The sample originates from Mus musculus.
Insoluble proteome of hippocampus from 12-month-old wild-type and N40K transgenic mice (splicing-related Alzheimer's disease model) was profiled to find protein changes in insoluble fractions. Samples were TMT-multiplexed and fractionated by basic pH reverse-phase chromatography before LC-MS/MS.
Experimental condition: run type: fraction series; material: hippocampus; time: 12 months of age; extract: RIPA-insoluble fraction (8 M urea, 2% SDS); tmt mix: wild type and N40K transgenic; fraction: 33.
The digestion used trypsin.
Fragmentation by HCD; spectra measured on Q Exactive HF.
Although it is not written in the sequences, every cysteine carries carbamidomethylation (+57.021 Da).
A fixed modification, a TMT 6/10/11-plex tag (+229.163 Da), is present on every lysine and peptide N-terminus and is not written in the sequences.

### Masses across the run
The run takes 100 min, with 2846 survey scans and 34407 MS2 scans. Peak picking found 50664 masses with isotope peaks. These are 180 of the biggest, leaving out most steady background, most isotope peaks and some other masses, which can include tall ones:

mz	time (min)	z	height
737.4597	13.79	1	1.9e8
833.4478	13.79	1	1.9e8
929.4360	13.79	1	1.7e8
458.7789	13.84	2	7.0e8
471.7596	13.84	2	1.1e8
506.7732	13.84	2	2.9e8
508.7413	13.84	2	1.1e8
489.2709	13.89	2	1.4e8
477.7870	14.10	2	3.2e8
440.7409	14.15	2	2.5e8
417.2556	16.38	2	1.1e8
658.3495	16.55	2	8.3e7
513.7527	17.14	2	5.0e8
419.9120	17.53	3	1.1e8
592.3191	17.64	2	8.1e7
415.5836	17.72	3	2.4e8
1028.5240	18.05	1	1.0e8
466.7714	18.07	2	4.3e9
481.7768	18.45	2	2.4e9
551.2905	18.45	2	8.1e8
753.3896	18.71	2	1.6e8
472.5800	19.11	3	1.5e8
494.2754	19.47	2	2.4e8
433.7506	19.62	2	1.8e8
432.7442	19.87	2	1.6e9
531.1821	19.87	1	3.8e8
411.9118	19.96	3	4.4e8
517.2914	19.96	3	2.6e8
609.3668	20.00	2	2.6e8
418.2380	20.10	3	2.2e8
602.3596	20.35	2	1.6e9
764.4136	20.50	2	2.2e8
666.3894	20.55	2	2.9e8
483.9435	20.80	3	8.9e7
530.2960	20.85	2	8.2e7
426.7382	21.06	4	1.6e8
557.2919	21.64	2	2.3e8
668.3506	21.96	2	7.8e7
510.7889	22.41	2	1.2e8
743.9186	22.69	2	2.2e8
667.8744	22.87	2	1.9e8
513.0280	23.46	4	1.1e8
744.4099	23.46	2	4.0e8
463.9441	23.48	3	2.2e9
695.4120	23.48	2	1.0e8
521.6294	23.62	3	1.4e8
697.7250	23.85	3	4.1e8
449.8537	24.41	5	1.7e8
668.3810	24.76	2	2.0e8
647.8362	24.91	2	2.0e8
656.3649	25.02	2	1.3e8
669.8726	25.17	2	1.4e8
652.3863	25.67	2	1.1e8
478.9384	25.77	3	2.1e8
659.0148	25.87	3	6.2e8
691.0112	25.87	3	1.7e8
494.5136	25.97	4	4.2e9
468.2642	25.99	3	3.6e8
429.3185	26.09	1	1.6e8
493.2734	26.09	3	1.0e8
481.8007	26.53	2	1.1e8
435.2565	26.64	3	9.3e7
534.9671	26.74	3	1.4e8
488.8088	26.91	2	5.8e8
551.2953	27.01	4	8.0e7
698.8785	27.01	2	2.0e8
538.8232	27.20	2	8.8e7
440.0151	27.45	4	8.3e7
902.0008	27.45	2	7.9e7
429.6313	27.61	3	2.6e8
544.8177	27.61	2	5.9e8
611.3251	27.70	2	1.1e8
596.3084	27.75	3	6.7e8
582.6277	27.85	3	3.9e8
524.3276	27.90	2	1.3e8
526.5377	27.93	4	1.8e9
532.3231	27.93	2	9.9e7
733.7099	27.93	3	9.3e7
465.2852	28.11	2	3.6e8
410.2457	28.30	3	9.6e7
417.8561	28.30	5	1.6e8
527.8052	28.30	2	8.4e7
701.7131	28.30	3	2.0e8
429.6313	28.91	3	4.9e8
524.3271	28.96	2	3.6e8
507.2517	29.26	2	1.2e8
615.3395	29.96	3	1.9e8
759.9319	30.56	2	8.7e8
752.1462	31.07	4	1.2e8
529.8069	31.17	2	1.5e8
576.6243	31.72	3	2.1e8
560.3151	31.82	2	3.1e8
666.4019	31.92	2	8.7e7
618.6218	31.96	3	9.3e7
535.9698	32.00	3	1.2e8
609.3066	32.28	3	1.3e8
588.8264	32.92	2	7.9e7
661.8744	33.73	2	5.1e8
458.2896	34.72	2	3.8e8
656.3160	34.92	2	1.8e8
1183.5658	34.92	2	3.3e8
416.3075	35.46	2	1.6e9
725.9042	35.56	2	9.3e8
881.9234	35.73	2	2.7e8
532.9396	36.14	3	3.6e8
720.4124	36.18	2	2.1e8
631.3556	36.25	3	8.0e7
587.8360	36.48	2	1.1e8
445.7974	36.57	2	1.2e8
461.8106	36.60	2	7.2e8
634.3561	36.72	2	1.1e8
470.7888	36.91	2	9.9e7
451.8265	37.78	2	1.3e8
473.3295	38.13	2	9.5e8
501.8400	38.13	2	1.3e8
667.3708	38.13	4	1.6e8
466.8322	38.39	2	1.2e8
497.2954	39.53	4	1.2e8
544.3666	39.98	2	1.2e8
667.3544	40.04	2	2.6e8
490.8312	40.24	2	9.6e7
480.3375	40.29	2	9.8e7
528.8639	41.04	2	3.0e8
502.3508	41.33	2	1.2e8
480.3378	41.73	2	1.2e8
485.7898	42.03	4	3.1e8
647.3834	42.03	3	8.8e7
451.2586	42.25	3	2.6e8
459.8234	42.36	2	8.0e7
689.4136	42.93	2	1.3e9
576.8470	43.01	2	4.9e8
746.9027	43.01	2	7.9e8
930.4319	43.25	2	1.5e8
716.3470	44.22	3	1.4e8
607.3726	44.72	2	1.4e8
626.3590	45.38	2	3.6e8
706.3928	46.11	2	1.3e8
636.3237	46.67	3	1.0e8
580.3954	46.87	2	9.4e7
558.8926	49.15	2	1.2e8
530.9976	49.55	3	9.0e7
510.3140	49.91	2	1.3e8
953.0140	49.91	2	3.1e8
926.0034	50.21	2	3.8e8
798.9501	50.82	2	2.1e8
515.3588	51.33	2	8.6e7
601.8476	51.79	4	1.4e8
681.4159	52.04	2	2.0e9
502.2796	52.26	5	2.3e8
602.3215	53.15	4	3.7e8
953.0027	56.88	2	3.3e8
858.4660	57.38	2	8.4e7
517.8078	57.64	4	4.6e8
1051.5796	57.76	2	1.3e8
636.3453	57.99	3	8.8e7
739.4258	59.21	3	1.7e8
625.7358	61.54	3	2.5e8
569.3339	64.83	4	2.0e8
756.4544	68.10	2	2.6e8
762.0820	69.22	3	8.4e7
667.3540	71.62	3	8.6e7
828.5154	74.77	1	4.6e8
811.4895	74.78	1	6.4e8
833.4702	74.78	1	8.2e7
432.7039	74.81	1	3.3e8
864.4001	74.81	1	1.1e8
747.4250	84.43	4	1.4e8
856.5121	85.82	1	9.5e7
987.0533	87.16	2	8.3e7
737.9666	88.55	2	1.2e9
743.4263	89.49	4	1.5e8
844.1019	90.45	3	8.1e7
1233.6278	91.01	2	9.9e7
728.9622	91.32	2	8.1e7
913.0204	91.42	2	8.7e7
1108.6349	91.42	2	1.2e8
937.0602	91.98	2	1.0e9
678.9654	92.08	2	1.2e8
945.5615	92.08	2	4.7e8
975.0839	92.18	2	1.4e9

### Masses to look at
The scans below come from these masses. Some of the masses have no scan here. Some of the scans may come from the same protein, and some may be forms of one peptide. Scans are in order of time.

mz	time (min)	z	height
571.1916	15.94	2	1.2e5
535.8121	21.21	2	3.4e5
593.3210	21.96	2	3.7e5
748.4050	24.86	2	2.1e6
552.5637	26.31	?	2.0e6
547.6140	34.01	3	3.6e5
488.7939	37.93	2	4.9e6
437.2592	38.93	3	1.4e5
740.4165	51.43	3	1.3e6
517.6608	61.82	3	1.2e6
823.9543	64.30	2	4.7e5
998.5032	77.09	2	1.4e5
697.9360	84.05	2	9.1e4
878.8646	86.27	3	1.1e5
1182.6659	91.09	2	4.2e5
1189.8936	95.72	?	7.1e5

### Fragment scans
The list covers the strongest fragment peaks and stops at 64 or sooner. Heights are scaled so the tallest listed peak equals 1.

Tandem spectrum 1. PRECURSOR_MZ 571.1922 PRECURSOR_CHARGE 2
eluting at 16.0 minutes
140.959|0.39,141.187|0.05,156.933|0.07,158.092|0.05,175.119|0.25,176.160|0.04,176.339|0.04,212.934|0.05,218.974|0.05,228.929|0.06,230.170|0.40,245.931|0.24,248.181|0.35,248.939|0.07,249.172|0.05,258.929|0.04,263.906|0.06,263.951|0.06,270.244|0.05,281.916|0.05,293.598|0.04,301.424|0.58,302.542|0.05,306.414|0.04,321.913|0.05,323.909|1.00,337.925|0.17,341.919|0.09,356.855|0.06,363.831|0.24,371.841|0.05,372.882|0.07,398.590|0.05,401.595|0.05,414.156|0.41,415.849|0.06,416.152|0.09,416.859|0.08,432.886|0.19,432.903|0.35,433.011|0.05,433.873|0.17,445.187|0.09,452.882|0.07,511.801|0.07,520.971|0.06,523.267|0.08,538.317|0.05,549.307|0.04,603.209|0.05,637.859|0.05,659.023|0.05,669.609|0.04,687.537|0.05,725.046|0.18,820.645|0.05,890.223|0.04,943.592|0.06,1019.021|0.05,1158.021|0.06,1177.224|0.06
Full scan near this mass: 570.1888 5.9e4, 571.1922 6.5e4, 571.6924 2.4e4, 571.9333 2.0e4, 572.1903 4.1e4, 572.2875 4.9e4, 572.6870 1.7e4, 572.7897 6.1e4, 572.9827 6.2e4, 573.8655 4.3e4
Proposed peptides: none found

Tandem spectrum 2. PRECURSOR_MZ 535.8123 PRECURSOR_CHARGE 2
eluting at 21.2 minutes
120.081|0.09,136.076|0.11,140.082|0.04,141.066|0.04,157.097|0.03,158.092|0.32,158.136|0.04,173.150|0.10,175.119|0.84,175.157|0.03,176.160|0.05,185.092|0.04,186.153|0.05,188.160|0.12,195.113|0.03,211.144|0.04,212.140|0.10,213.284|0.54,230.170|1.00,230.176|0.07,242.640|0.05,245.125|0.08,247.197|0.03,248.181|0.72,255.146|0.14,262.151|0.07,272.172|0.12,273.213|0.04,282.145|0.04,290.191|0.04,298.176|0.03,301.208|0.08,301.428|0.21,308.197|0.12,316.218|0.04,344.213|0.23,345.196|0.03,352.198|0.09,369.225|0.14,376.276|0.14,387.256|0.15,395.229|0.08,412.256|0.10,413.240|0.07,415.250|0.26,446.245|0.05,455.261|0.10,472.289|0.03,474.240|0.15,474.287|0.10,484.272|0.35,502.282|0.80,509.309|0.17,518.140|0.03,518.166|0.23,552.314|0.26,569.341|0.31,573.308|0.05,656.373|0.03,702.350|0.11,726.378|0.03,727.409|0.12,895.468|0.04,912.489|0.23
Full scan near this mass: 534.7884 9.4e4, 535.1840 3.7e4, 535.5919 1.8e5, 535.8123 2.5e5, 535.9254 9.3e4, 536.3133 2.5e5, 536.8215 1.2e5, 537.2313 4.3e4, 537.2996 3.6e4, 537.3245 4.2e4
Proposed peptides:
* NASPPLSR, probability 99%
Peaks accounted for:
y1+	175.12
y2+	262.15
y4+	472.29
y5+	569.34
y6+	656.37
y7+	727.41
b1+	344.21
b2+	415.25
b3+	502.28
y1-NH3+	158.09
y2-NH3+	245.13
y4-NH3+	455.26
y5-NH3+	552.31
b3-H2O+	484.27
a1+	316.22
a2+	387.26
a3+	474.29
int SP-CO	157.10
int SP	185.09
int PP	195.11
int PL	211.14
int SPP	282.15
int PLS	298.18
int PPL	308.20
int SPPL	395.23
whole tag	230.17

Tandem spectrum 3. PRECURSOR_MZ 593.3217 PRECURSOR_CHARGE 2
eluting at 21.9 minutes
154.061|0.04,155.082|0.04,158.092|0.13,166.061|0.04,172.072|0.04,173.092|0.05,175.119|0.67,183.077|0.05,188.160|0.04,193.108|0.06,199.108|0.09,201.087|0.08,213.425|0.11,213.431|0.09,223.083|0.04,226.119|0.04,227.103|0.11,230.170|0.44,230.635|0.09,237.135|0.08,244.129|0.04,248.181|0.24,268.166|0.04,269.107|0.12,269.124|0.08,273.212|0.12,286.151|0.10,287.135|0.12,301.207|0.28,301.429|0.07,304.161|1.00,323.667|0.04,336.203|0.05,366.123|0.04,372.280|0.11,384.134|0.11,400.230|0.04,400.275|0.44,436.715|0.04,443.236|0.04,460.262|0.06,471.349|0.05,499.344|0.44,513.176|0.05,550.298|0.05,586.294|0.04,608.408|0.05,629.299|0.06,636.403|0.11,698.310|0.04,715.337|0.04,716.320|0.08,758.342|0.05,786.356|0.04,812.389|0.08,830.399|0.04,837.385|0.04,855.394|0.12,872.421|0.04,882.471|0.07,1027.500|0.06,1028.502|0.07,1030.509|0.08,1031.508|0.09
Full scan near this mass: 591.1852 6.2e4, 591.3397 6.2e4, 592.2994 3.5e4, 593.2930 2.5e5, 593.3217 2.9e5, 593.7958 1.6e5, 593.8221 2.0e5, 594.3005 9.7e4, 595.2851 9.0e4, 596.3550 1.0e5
Proposed peptides:
* AVVHMDER, probability 90%
Peaks accounted for:
y1+	175.12
y2+	304.16
y6+	786.36
b1+	301.21
b2+	400.28
b3+	499.34
b4+	636.40
b6+	882.47
y1-NH3+	158.09
y2-H2O+	286.15
y2-NH3+	287.14
a1+	273.21
a2+	372.28
a3+	471.35
a4+	608.41
int VH	237.14
int HM	269.11
int VVH	336.20
int HMD	384.13
int HMDE	513.18
whole tag	230.17

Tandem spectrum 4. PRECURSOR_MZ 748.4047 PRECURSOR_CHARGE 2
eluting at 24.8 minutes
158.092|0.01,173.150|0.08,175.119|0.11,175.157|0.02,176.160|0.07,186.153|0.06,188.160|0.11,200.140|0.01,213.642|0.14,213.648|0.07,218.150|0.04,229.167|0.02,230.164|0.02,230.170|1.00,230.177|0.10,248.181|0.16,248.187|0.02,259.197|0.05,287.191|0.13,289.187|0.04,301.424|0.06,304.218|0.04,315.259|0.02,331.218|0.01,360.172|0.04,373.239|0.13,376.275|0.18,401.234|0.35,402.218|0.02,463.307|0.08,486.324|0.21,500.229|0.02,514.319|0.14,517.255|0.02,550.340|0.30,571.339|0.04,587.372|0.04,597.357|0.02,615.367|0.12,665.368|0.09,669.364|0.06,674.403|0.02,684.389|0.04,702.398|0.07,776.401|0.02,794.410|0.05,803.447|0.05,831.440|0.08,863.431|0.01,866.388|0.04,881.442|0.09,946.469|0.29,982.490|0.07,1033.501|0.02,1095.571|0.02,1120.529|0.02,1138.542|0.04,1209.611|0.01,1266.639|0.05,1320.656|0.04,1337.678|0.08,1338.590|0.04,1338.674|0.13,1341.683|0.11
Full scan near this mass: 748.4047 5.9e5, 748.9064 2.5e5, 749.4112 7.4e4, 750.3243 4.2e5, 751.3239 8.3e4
Proposed peptides:
* GNLTSEDSSK, probability 99%
Peaks accounted for:
y1+	376.28
y2+	463.31
y3+	550.34
y4+	665.37
y5+	794.41
y6+	881.44
y7+	982.49
y8+	1095.57
y9+	1209.61
b1+	287.19
b2+	401.23
b3+	514.32
b4+	615.37
b5+	702.40
b6+	831.44
b7+	946.47
b8+	1033.50
b9+	1120.53
y5-H2O+	776.40
y6-H2O+	863.43
b4-H2O+	597.36
b5-H2O+	684.39
a1+	259.20
a2+	373.24
a3+	486.32
a4+	587.37
a5+	674.40
a6+	803.45
whole tag	230.17

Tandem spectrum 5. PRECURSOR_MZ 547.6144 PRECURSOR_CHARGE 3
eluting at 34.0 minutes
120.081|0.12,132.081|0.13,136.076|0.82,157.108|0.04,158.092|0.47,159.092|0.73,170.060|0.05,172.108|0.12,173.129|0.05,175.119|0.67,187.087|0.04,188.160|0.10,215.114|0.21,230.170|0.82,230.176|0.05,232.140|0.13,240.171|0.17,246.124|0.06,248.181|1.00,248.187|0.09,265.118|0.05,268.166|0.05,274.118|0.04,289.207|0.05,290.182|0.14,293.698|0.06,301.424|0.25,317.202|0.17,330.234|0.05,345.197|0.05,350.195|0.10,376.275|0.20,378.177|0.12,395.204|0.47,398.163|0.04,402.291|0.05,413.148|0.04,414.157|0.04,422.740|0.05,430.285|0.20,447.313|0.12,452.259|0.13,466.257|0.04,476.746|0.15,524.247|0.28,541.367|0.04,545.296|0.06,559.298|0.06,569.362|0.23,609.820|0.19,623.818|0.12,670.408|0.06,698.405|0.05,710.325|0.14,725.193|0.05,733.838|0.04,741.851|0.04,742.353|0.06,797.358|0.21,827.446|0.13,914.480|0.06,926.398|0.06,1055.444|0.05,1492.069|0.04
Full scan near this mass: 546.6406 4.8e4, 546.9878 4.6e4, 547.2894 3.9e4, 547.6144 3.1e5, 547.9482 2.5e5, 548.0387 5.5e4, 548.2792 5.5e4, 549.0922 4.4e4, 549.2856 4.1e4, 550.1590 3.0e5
Proposed peptides:
* SLREESWEYGR, probability 99%
Peaks accounted for:
y1+	175.12
y2+	232.14
y3+	395.20
y4+	524.25
y5+	710.33
y6+	797.36
y7+	926.40
y8+	1055.44
b1+	317.20
b2+	430.29
b3++	293.70
b5++	422.74
b6++	466.26
b7++	559.30
b8++	623.82
y1-H2O+	157.11
y1-NH3+	158.09
y2-NH3+	215.11
y3-NH3+	378.18
b3-NH3+	569.36
b4-NH3+	698.41
b5-NH3+	827.45
b6-NH3+	914.48
a1+	289.21
a2+	402.29
int SW-CO	246.12
int SW	274.12
imm Y	136.08
imm W	159.09
whole tag	230.17

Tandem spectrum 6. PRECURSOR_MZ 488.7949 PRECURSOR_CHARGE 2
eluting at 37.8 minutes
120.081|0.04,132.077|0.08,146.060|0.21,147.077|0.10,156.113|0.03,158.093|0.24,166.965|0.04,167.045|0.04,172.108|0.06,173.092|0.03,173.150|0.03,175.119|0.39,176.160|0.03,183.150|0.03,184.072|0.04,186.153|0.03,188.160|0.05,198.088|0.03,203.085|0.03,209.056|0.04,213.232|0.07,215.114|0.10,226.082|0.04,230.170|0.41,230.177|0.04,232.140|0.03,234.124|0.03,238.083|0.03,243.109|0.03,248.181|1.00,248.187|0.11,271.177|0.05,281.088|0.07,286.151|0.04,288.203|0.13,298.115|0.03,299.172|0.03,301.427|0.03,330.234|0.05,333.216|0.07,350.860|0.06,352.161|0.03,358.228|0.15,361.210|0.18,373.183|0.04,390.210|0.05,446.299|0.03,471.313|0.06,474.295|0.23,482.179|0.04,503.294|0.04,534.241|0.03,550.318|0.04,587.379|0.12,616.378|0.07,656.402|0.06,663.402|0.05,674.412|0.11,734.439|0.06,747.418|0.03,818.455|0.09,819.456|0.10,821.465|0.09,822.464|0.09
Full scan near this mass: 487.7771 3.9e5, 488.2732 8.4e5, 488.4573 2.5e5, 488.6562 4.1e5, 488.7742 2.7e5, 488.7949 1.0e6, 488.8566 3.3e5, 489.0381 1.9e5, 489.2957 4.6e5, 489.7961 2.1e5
Proposed peptides:
* MLLSAGR, probability 99%
Peaks accounted for:
y1+	175.12
y2+	232.14
y4+	390.21
y5+	503.29
y6+	616.38
b1+	361.21
b2+	474.30
b3+	587.38
b4+	674.41
y1-NH3+	158.09
y2-NH3+	215.11
y3-NH3+	286.15
y4-NH3+	373.18
b4-H2O+	656.40
a1+	333.22
a2+	446.30
whole tag	230.17

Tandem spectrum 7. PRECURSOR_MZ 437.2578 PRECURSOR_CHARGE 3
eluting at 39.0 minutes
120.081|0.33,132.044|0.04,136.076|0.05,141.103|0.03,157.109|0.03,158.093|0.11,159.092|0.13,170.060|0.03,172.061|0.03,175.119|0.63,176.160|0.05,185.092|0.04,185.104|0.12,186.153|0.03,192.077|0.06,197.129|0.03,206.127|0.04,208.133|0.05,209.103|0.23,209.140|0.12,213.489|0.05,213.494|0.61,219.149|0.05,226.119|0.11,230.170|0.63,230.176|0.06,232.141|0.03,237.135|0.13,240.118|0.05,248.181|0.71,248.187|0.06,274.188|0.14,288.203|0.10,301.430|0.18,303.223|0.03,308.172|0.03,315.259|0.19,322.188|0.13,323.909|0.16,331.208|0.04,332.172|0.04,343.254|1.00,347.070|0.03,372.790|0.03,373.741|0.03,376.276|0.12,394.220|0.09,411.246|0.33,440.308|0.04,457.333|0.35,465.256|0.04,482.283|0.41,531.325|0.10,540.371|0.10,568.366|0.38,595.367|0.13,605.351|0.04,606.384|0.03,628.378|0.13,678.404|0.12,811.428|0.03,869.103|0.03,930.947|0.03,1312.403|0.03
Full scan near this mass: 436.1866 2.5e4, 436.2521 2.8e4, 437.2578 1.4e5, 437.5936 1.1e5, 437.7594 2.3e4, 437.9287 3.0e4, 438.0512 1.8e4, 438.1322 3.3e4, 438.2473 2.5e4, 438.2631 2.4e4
Proposed peptides:
* LPQM[Oxidation]LAHVR, probability 99%
Peaks accounted for:
y1+	175.12
y2+	274.19
y3+	411.25
y3++	206.13
y4+	482.28
y5+	595.37
b1+	343.25
b2+	440.31
b3+	568.37
y1-H2O+	157.11
y1-NH3+	158.09
y3-NH3+	394.22
y4-NH3+	465.26
y6-CH4SO+	678.40
a1+	315.26
a3+	540.37
int AHV	308.17
int LAH	322.19
whole tag	230.17

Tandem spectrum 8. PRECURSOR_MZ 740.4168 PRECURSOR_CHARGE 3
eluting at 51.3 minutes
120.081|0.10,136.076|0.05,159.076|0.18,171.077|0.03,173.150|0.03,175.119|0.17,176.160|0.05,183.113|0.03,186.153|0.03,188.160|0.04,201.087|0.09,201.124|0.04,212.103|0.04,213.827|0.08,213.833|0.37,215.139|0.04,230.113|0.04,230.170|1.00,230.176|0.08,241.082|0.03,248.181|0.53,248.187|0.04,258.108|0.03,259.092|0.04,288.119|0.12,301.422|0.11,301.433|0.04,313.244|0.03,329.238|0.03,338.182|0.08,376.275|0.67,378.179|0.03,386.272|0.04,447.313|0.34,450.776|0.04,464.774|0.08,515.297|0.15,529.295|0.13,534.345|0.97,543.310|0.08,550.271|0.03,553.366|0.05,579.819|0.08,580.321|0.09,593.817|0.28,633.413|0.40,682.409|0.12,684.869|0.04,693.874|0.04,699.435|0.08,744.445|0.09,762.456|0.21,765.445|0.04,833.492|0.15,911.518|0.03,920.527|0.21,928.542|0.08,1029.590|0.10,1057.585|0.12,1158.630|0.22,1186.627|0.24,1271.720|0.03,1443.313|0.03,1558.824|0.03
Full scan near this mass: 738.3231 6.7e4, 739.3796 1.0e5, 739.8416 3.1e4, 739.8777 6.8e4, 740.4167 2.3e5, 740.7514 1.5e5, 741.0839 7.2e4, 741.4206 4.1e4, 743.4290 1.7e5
Proposed peptides:
* RLAETQEEISAEVSAK, probability 99%
Peaks accounted for:
y1+	376.28
y2+	447.31
y3+	534.35
y4+	633.41
y5+	762.46
y6+	833.49
y7+	920.53
b1+	386.27
b4+	699.44
b6+	928.54
b6++	464.77
b7+	1057.59
b7++	529.30
b8+	1186.63
b8++	593.82
b10++	693.87
y5-H2O+	744.45
b3-NH3+	553.37
b4-NH3+	682.41
b6-NH3+	911.52
b10-H2O++	684.87
a7+	1029.59
a8+	1158.63
int SA	159.08
int IS-H2O	183.11
int AE	201.09
int IS	201.12
int TQ-H2O	212.10
int TQ	230.11
int EE-H2O	241.08
int QE	258.11
int EE	259.09
int SAE	288.12
whole tag	230.17

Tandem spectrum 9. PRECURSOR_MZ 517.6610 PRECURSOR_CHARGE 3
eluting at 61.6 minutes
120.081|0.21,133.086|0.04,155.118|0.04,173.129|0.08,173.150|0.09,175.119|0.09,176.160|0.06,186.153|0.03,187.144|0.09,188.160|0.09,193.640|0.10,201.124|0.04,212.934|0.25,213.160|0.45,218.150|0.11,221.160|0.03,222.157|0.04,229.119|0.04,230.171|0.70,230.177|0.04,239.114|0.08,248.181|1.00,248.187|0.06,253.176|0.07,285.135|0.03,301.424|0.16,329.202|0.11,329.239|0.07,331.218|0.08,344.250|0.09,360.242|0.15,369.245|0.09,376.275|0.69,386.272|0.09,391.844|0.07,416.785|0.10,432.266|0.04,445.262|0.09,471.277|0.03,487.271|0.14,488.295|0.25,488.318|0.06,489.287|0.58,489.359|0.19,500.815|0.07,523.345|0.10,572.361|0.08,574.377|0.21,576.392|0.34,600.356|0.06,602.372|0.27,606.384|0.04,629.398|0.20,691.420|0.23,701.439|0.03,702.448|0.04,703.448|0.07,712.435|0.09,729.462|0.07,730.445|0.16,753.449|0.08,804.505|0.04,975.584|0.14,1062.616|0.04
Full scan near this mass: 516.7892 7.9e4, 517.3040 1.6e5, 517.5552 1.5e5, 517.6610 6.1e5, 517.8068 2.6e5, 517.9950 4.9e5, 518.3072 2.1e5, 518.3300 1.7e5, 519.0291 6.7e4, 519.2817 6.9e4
Proposed peptides:
* RFLTIDSIK, probability 99%
Peaks accounted for:
y1+	376.28
y2+	489.36
y3+	576.39
y4+	691.42
y5+	804.51
b1+	386.27
b1++	193.64
b6+	975.58
b6++	488.30
b7+	1062.62
y7-H2O++	500.82
b3-NH3+	629.40
b4-H2O+	729.46
b4-NH3+	730.45
imm F	120.08
whole tag	230.17

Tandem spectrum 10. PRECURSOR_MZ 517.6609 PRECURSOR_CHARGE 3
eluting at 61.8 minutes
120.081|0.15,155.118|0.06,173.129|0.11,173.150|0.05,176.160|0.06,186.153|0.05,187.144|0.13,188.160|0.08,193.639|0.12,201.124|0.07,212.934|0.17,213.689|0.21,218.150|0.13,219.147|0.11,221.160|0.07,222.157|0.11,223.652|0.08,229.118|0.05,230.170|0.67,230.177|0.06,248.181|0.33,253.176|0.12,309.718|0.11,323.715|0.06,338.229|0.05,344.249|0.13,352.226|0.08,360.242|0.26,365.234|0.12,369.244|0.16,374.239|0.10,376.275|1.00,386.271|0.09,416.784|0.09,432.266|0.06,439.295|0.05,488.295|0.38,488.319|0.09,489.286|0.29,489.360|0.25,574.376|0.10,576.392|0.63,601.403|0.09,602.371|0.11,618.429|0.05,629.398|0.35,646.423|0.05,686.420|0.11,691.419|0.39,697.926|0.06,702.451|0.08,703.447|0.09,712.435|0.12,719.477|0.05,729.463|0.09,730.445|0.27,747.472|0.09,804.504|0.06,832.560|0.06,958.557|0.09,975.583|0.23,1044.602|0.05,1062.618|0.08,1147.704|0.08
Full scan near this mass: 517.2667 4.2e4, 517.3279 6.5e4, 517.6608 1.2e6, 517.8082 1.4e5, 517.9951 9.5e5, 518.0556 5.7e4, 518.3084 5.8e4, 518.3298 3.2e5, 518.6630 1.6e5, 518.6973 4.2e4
The same precursor as scan 9 and at about the same time. Shared peaks include scan 9's b6+, b6++, b7+, y1+, y2+, y3+, y4+ and y5+.
Proposed peptides:
* RFLTIDSIK, probability 99%
Peaks accounted for:
y1+	376.28
y2+	489.36
y3+	576.39
y4+	691.42
y5+	804.50
b1+	386.27
b1++	193.64
b3+	646.42
b3++	323.72
b4+	747.47
b4++	374.24
b6+	975.58
b6++	488.30
b7+	1062.62
b3-NH3+	629.40
b4-H2O+	729.46
b4-NH3+	730.45
b4-H2O++	365.23
b6-NH3+	958.56
b7-H2O+	1044.60
a3+	618.43
a4+	719.48
int SI-CO	173.13
int SI	201.12
int ID	229.12
imm F	120.08
whole tag	230.17

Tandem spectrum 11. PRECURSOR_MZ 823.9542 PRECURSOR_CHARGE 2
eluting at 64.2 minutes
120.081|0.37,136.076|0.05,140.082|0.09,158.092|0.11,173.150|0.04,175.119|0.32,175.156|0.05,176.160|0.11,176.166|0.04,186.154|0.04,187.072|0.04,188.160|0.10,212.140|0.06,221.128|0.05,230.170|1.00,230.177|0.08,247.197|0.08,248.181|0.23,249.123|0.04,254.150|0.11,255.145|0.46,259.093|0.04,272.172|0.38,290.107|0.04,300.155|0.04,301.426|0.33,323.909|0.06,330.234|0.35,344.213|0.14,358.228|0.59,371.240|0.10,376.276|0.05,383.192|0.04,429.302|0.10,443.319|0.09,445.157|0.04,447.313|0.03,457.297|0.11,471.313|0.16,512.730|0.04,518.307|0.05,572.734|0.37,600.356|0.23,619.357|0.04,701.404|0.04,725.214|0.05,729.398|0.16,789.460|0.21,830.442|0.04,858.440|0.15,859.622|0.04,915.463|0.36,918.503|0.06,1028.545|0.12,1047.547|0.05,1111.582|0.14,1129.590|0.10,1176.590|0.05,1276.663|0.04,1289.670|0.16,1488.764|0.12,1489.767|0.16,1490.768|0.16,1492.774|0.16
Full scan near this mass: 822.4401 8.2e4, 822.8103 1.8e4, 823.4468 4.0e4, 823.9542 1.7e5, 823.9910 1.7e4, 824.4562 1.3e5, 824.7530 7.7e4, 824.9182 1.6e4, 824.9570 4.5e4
Proposed peptides:
* QLEEEGITFVPR, probability 99%
Peaks accounted for:
y1+	175.12
y2+	272.17
y3+	371.24
y4+	518.31
y5+	619.36
y7+	789.46
y8+	918.50
y9+	1047.55
y10+	1176.59
y11+	1289.67
b1+	358.23
b2+	471.31
b3+	600.36
b4+	729.40
b5+	858.44
b6+	915.46
b7+	1028.55
b8+	1129.59
b9+	1276.66
y1-NH3+	158.09
y2-NH3+	255.15
b8-H2O+	1111.58
a1+	330.23
a2+	443.32
a4+	701.40
a5+	830.44
int EG	187.07
int TF-CO	221.13
int TF	249.12
int EE	259.09
int EGI	300.16
int EEEG	445.16
imm F	120.08
whole tag	230.17

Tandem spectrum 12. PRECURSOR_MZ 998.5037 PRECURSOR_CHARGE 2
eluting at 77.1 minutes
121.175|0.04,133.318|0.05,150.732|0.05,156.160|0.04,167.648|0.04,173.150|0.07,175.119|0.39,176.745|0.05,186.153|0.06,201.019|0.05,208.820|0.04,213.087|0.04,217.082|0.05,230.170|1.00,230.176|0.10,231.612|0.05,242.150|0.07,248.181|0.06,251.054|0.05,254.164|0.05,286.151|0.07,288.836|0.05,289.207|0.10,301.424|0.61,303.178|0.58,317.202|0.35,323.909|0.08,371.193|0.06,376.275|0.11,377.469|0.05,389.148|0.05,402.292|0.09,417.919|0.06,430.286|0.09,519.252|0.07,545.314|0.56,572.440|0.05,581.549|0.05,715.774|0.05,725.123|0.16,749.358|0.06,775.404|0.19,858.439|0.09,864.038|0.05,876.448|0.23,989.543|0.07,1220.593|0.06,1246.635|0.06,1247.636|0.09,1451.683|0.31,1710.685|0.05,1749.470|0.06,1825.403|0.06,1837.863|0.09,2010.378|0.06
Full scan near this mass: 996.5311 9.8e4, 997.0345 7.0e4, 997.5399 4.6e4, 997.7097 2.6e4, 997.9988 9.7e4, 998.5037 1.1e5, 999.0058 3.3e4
Proposed peptides:
* SLDTETLQEMVSEQR via the M+1 peak, probability 99%
Peaks accounted for:
y1+	175.12
y2+	303.18
y4+	519.25
y6+	749.36
y10+	1220.59
b1+	317.20
b2+	430.29
b3+	545.31
b5+	775.40
b6+	876.45
b7+	989.54
b9+	1246.64
y2-NH3+	286.15
b6-H2O+	858.44
a1+	289.21
a2+	402.29
int DT	217.08
int LQ	242.15
int LQE	371.19
int QEM	389.15
whole tag	230.17
b9+ M+1	1247.64

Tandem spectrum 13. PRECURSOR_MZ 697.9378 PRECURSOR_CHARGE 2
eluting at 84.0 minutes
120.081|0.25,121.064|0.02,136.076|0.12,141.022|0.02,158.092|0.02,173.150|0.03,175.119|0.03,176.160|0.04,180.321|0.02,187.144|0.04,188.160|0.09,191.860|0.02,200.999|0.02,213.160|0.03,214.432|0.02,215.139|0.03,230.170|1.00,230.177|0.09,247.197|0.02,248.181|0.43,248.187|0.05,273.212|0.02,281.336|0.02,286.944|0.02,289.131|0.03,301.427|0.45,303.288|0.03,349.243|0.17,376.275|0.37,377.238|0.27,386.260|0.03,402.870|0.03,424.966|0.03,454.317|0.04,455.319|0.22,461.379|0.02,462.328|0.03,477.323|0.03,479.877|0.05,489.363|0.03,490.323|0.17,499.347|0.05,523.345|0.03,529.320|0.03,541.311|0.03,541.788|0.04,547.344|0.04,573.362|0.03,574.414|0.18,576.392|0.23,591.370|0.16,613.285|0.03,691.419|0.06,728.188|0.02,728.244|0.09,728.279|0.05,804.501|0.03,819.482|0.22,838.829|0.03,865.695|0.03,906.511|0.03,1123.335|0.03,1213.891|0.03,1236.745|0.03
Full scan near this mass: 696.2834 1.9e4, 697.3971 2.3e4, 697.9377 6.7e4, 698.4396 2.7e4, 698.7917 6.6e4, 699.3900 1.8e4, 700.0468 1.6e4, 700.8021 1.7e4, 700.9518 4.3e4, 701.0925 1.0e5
Relative to scan 10, this peptide measures about 156.10 Da lighter. Recurring here: that scan's y1+, y2+, y3+, y4+ and y5+. Shifted by that mass: scan 10's b3+ to 490.32 (b2+ here), b4+ to 591.37 (b3+ here), b6+ to 819.48 (b5+ here), b7+ to 906.51 (b6+ here).
Proposed peptides:
* FLTIDSIK, probability 99%
Peaks accounted for:
y1+	376.28
y2+	489.36
y3+	576.39
y4+	691.42
y5+	804.50
b1+	377.24
b2+	490.32
b3+	591.37
b5+	819.48
b6+	906.51
b3-H2O+	573.36
a1+	349.24
a2+	462.33
imm F	120.08
whole tag	230.17

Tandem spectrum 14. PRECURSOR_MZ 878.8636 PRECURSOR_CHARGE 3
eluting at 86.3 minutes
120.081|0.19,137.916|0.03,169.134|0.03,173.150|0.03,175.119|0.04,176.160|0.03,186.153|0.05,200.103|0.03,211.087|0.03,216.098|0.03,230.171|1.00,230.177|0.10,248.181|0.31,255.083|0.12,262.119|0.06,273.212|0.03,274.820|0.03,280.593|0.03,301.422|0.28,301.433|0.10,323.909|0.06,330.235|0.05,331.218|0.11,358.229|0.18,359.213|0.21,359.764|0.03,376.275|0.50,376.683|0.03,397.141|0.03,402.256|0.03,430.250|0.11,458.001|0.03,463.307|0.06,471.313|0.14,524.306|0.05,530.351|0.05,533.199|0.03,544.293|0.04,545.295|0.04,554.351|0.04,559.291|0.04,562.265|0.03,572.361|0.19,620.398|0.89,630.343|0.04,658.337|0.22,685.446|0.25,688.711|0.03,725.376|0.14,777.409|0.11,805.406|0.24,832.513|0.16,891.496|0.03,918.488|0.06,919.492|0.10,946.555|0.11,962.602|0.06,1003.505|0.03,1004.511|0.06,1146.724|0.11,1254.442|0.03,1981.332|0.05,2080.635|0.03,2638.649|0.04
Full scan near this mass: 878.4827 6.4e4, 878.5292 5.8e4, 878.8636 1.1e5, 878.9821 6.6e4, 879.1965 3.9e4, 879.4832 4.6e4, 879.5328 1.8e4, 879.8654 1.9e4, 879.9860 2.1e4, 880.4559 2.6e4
Proposed peptides:
* QLTIFNTQAQIAIGGKDK via the M+1 peak, probability 98%
Peaks accounted for:
y1+	376.28
y5+	962.60
y7+	1146.72
b1+	358.23
b2+	471.31
b3+	572.36
b4+	685.45
b5+	832.51
b6+	946.56
b3-H2O+	554.35
a1+	330.24
imm F	120.08
whole tag	230.17

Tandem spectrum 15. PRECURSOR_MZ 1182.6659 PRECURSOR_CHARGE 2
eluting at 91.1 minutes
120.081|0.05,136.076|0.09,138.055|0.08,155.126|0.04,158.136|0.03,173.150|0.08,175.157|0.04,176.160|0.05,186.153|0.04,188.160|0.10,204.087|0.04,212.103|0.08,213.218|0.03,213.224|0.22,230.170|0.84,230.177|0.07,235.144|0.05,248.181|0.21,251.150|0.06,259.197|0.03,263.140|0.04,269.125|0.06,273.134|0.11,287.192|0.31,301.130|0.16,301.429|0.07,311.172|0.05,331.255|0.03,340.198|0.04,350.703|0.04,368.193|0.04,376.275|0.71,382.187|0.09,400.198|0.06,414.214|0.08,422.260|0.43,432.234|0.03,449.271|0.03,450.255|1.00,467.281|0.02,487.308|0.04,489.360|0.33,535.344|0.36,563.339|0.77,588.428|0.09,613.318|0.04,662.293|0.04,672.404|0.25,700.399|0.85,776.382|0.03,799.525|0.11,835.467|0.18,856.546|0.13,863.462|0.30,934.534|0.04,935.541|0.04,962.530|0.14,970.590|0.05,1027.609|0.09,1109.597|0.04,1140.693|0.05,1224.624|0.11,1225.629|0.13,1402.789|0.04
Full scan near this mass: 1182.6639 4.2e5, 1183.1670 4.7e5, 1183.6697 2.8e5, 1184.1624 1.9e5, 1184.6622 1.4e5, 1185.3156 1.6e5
Proposed peptides:
* GYIHYVFDLGNGPNVIK, probability 99%
Peaks accounted for:
y1+	376.28
y2+	489.36
y3+	588.43
y5+	799.53
y6+	856.55
y7+	970.59
y8+	1027.61
y9+	1140.69
y11+	1402.79
b1+	287.19
b2+	450.26
b3+	563.34
b4+	700.40
b5+	863.46
b6+	962.53
b7+	1109.60
b8+	1224.62
a1+	259.20
a2+	422.26
a3+	535.34
a4+	672.40
a5+	835.47
a6+	934.53
int PN	212.10
int YV-CO	235.14
int IH	251.15
int YV	263.14
int NGP	269.13
int HY-CO	273.13
int HY	301.13
int PNV	311.17
int GPNV	368.19
int HYV	400.20
int YIH	414.21
imm F	120.08
imm Y	136.08
whole tag	230.17
b8+ M+1	1225.63

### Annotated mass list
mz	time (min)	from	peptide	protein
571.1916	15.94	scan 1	unlabelled	-
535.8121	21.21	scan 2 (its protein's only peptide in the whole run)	NASPPLSR	Szt2 (rests on one peptide)
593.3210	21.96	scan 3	AVVHMDER	Dhx36
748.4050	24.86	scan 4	GNLTSEDSSK	Arap2
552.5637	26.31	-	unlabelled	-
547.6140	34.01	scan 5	SLREESWEYGR	Luc7l
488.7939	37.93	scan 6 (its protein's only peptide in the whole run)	MLLSAGR	Wdr43 (rests on one peptide)
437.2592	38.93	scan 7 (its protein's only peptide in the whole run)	LPQM[Oxidation]LAHVR	Lrsam1 (rests on one peptide)
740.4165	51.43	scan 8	RLAETQEEISAEVSAK	Luc7l
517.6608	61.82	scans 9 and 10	RFLTIDSIK	Arap2
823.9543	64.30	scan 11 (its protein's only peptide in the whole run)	QLEEEGITFVPR	Sec14l1 (rests on one peptide)
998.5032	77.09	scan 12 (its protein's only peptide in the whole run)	SLDTETLQEMVSEQR via the M+1 peak	Lrsam1 (rests on one peptide)
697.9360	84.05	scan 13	FLTIDSIK	Arap2
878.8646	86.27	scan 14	QLTIFNTQAQIAIGGKDK via the M+1 peak	Nrxn3
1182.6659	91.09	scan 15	GYIHYVFDLGNGPNVIK	Nrxn3
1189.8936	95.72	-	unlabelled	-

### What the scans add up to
- Scans 4, 9, 10 and 13: 3 peptides of Arf-GAP with Rho-GAP domain, ANK repeat and PH domain-containing protein 2 (Arap2, E9QP44). These scans cover residues 197-206 and 1415-1423 of its 1703 residues.
- Scans 5 and 8: 2 peptides of Putative RNA-binding protein Luc7-like 1 (Luc7l, Q9CYI4). These scans cover residues 107-122 and 331-341 of its 371 residues.
- Scans 7 and 12: 2 peptides of E3 ubiquitin-protein ligase LRSAM1 (Lrsam1, Q80ZI6). These scans cover residues 165-173 and 494-508 of its 727 residues.
- Scans 14 and 15: 2 peptides of Neurexin-3 (Nrxn3, Q6P9K9). These scans cover residues 926-942 and 1238-1255 of its 1571 residues.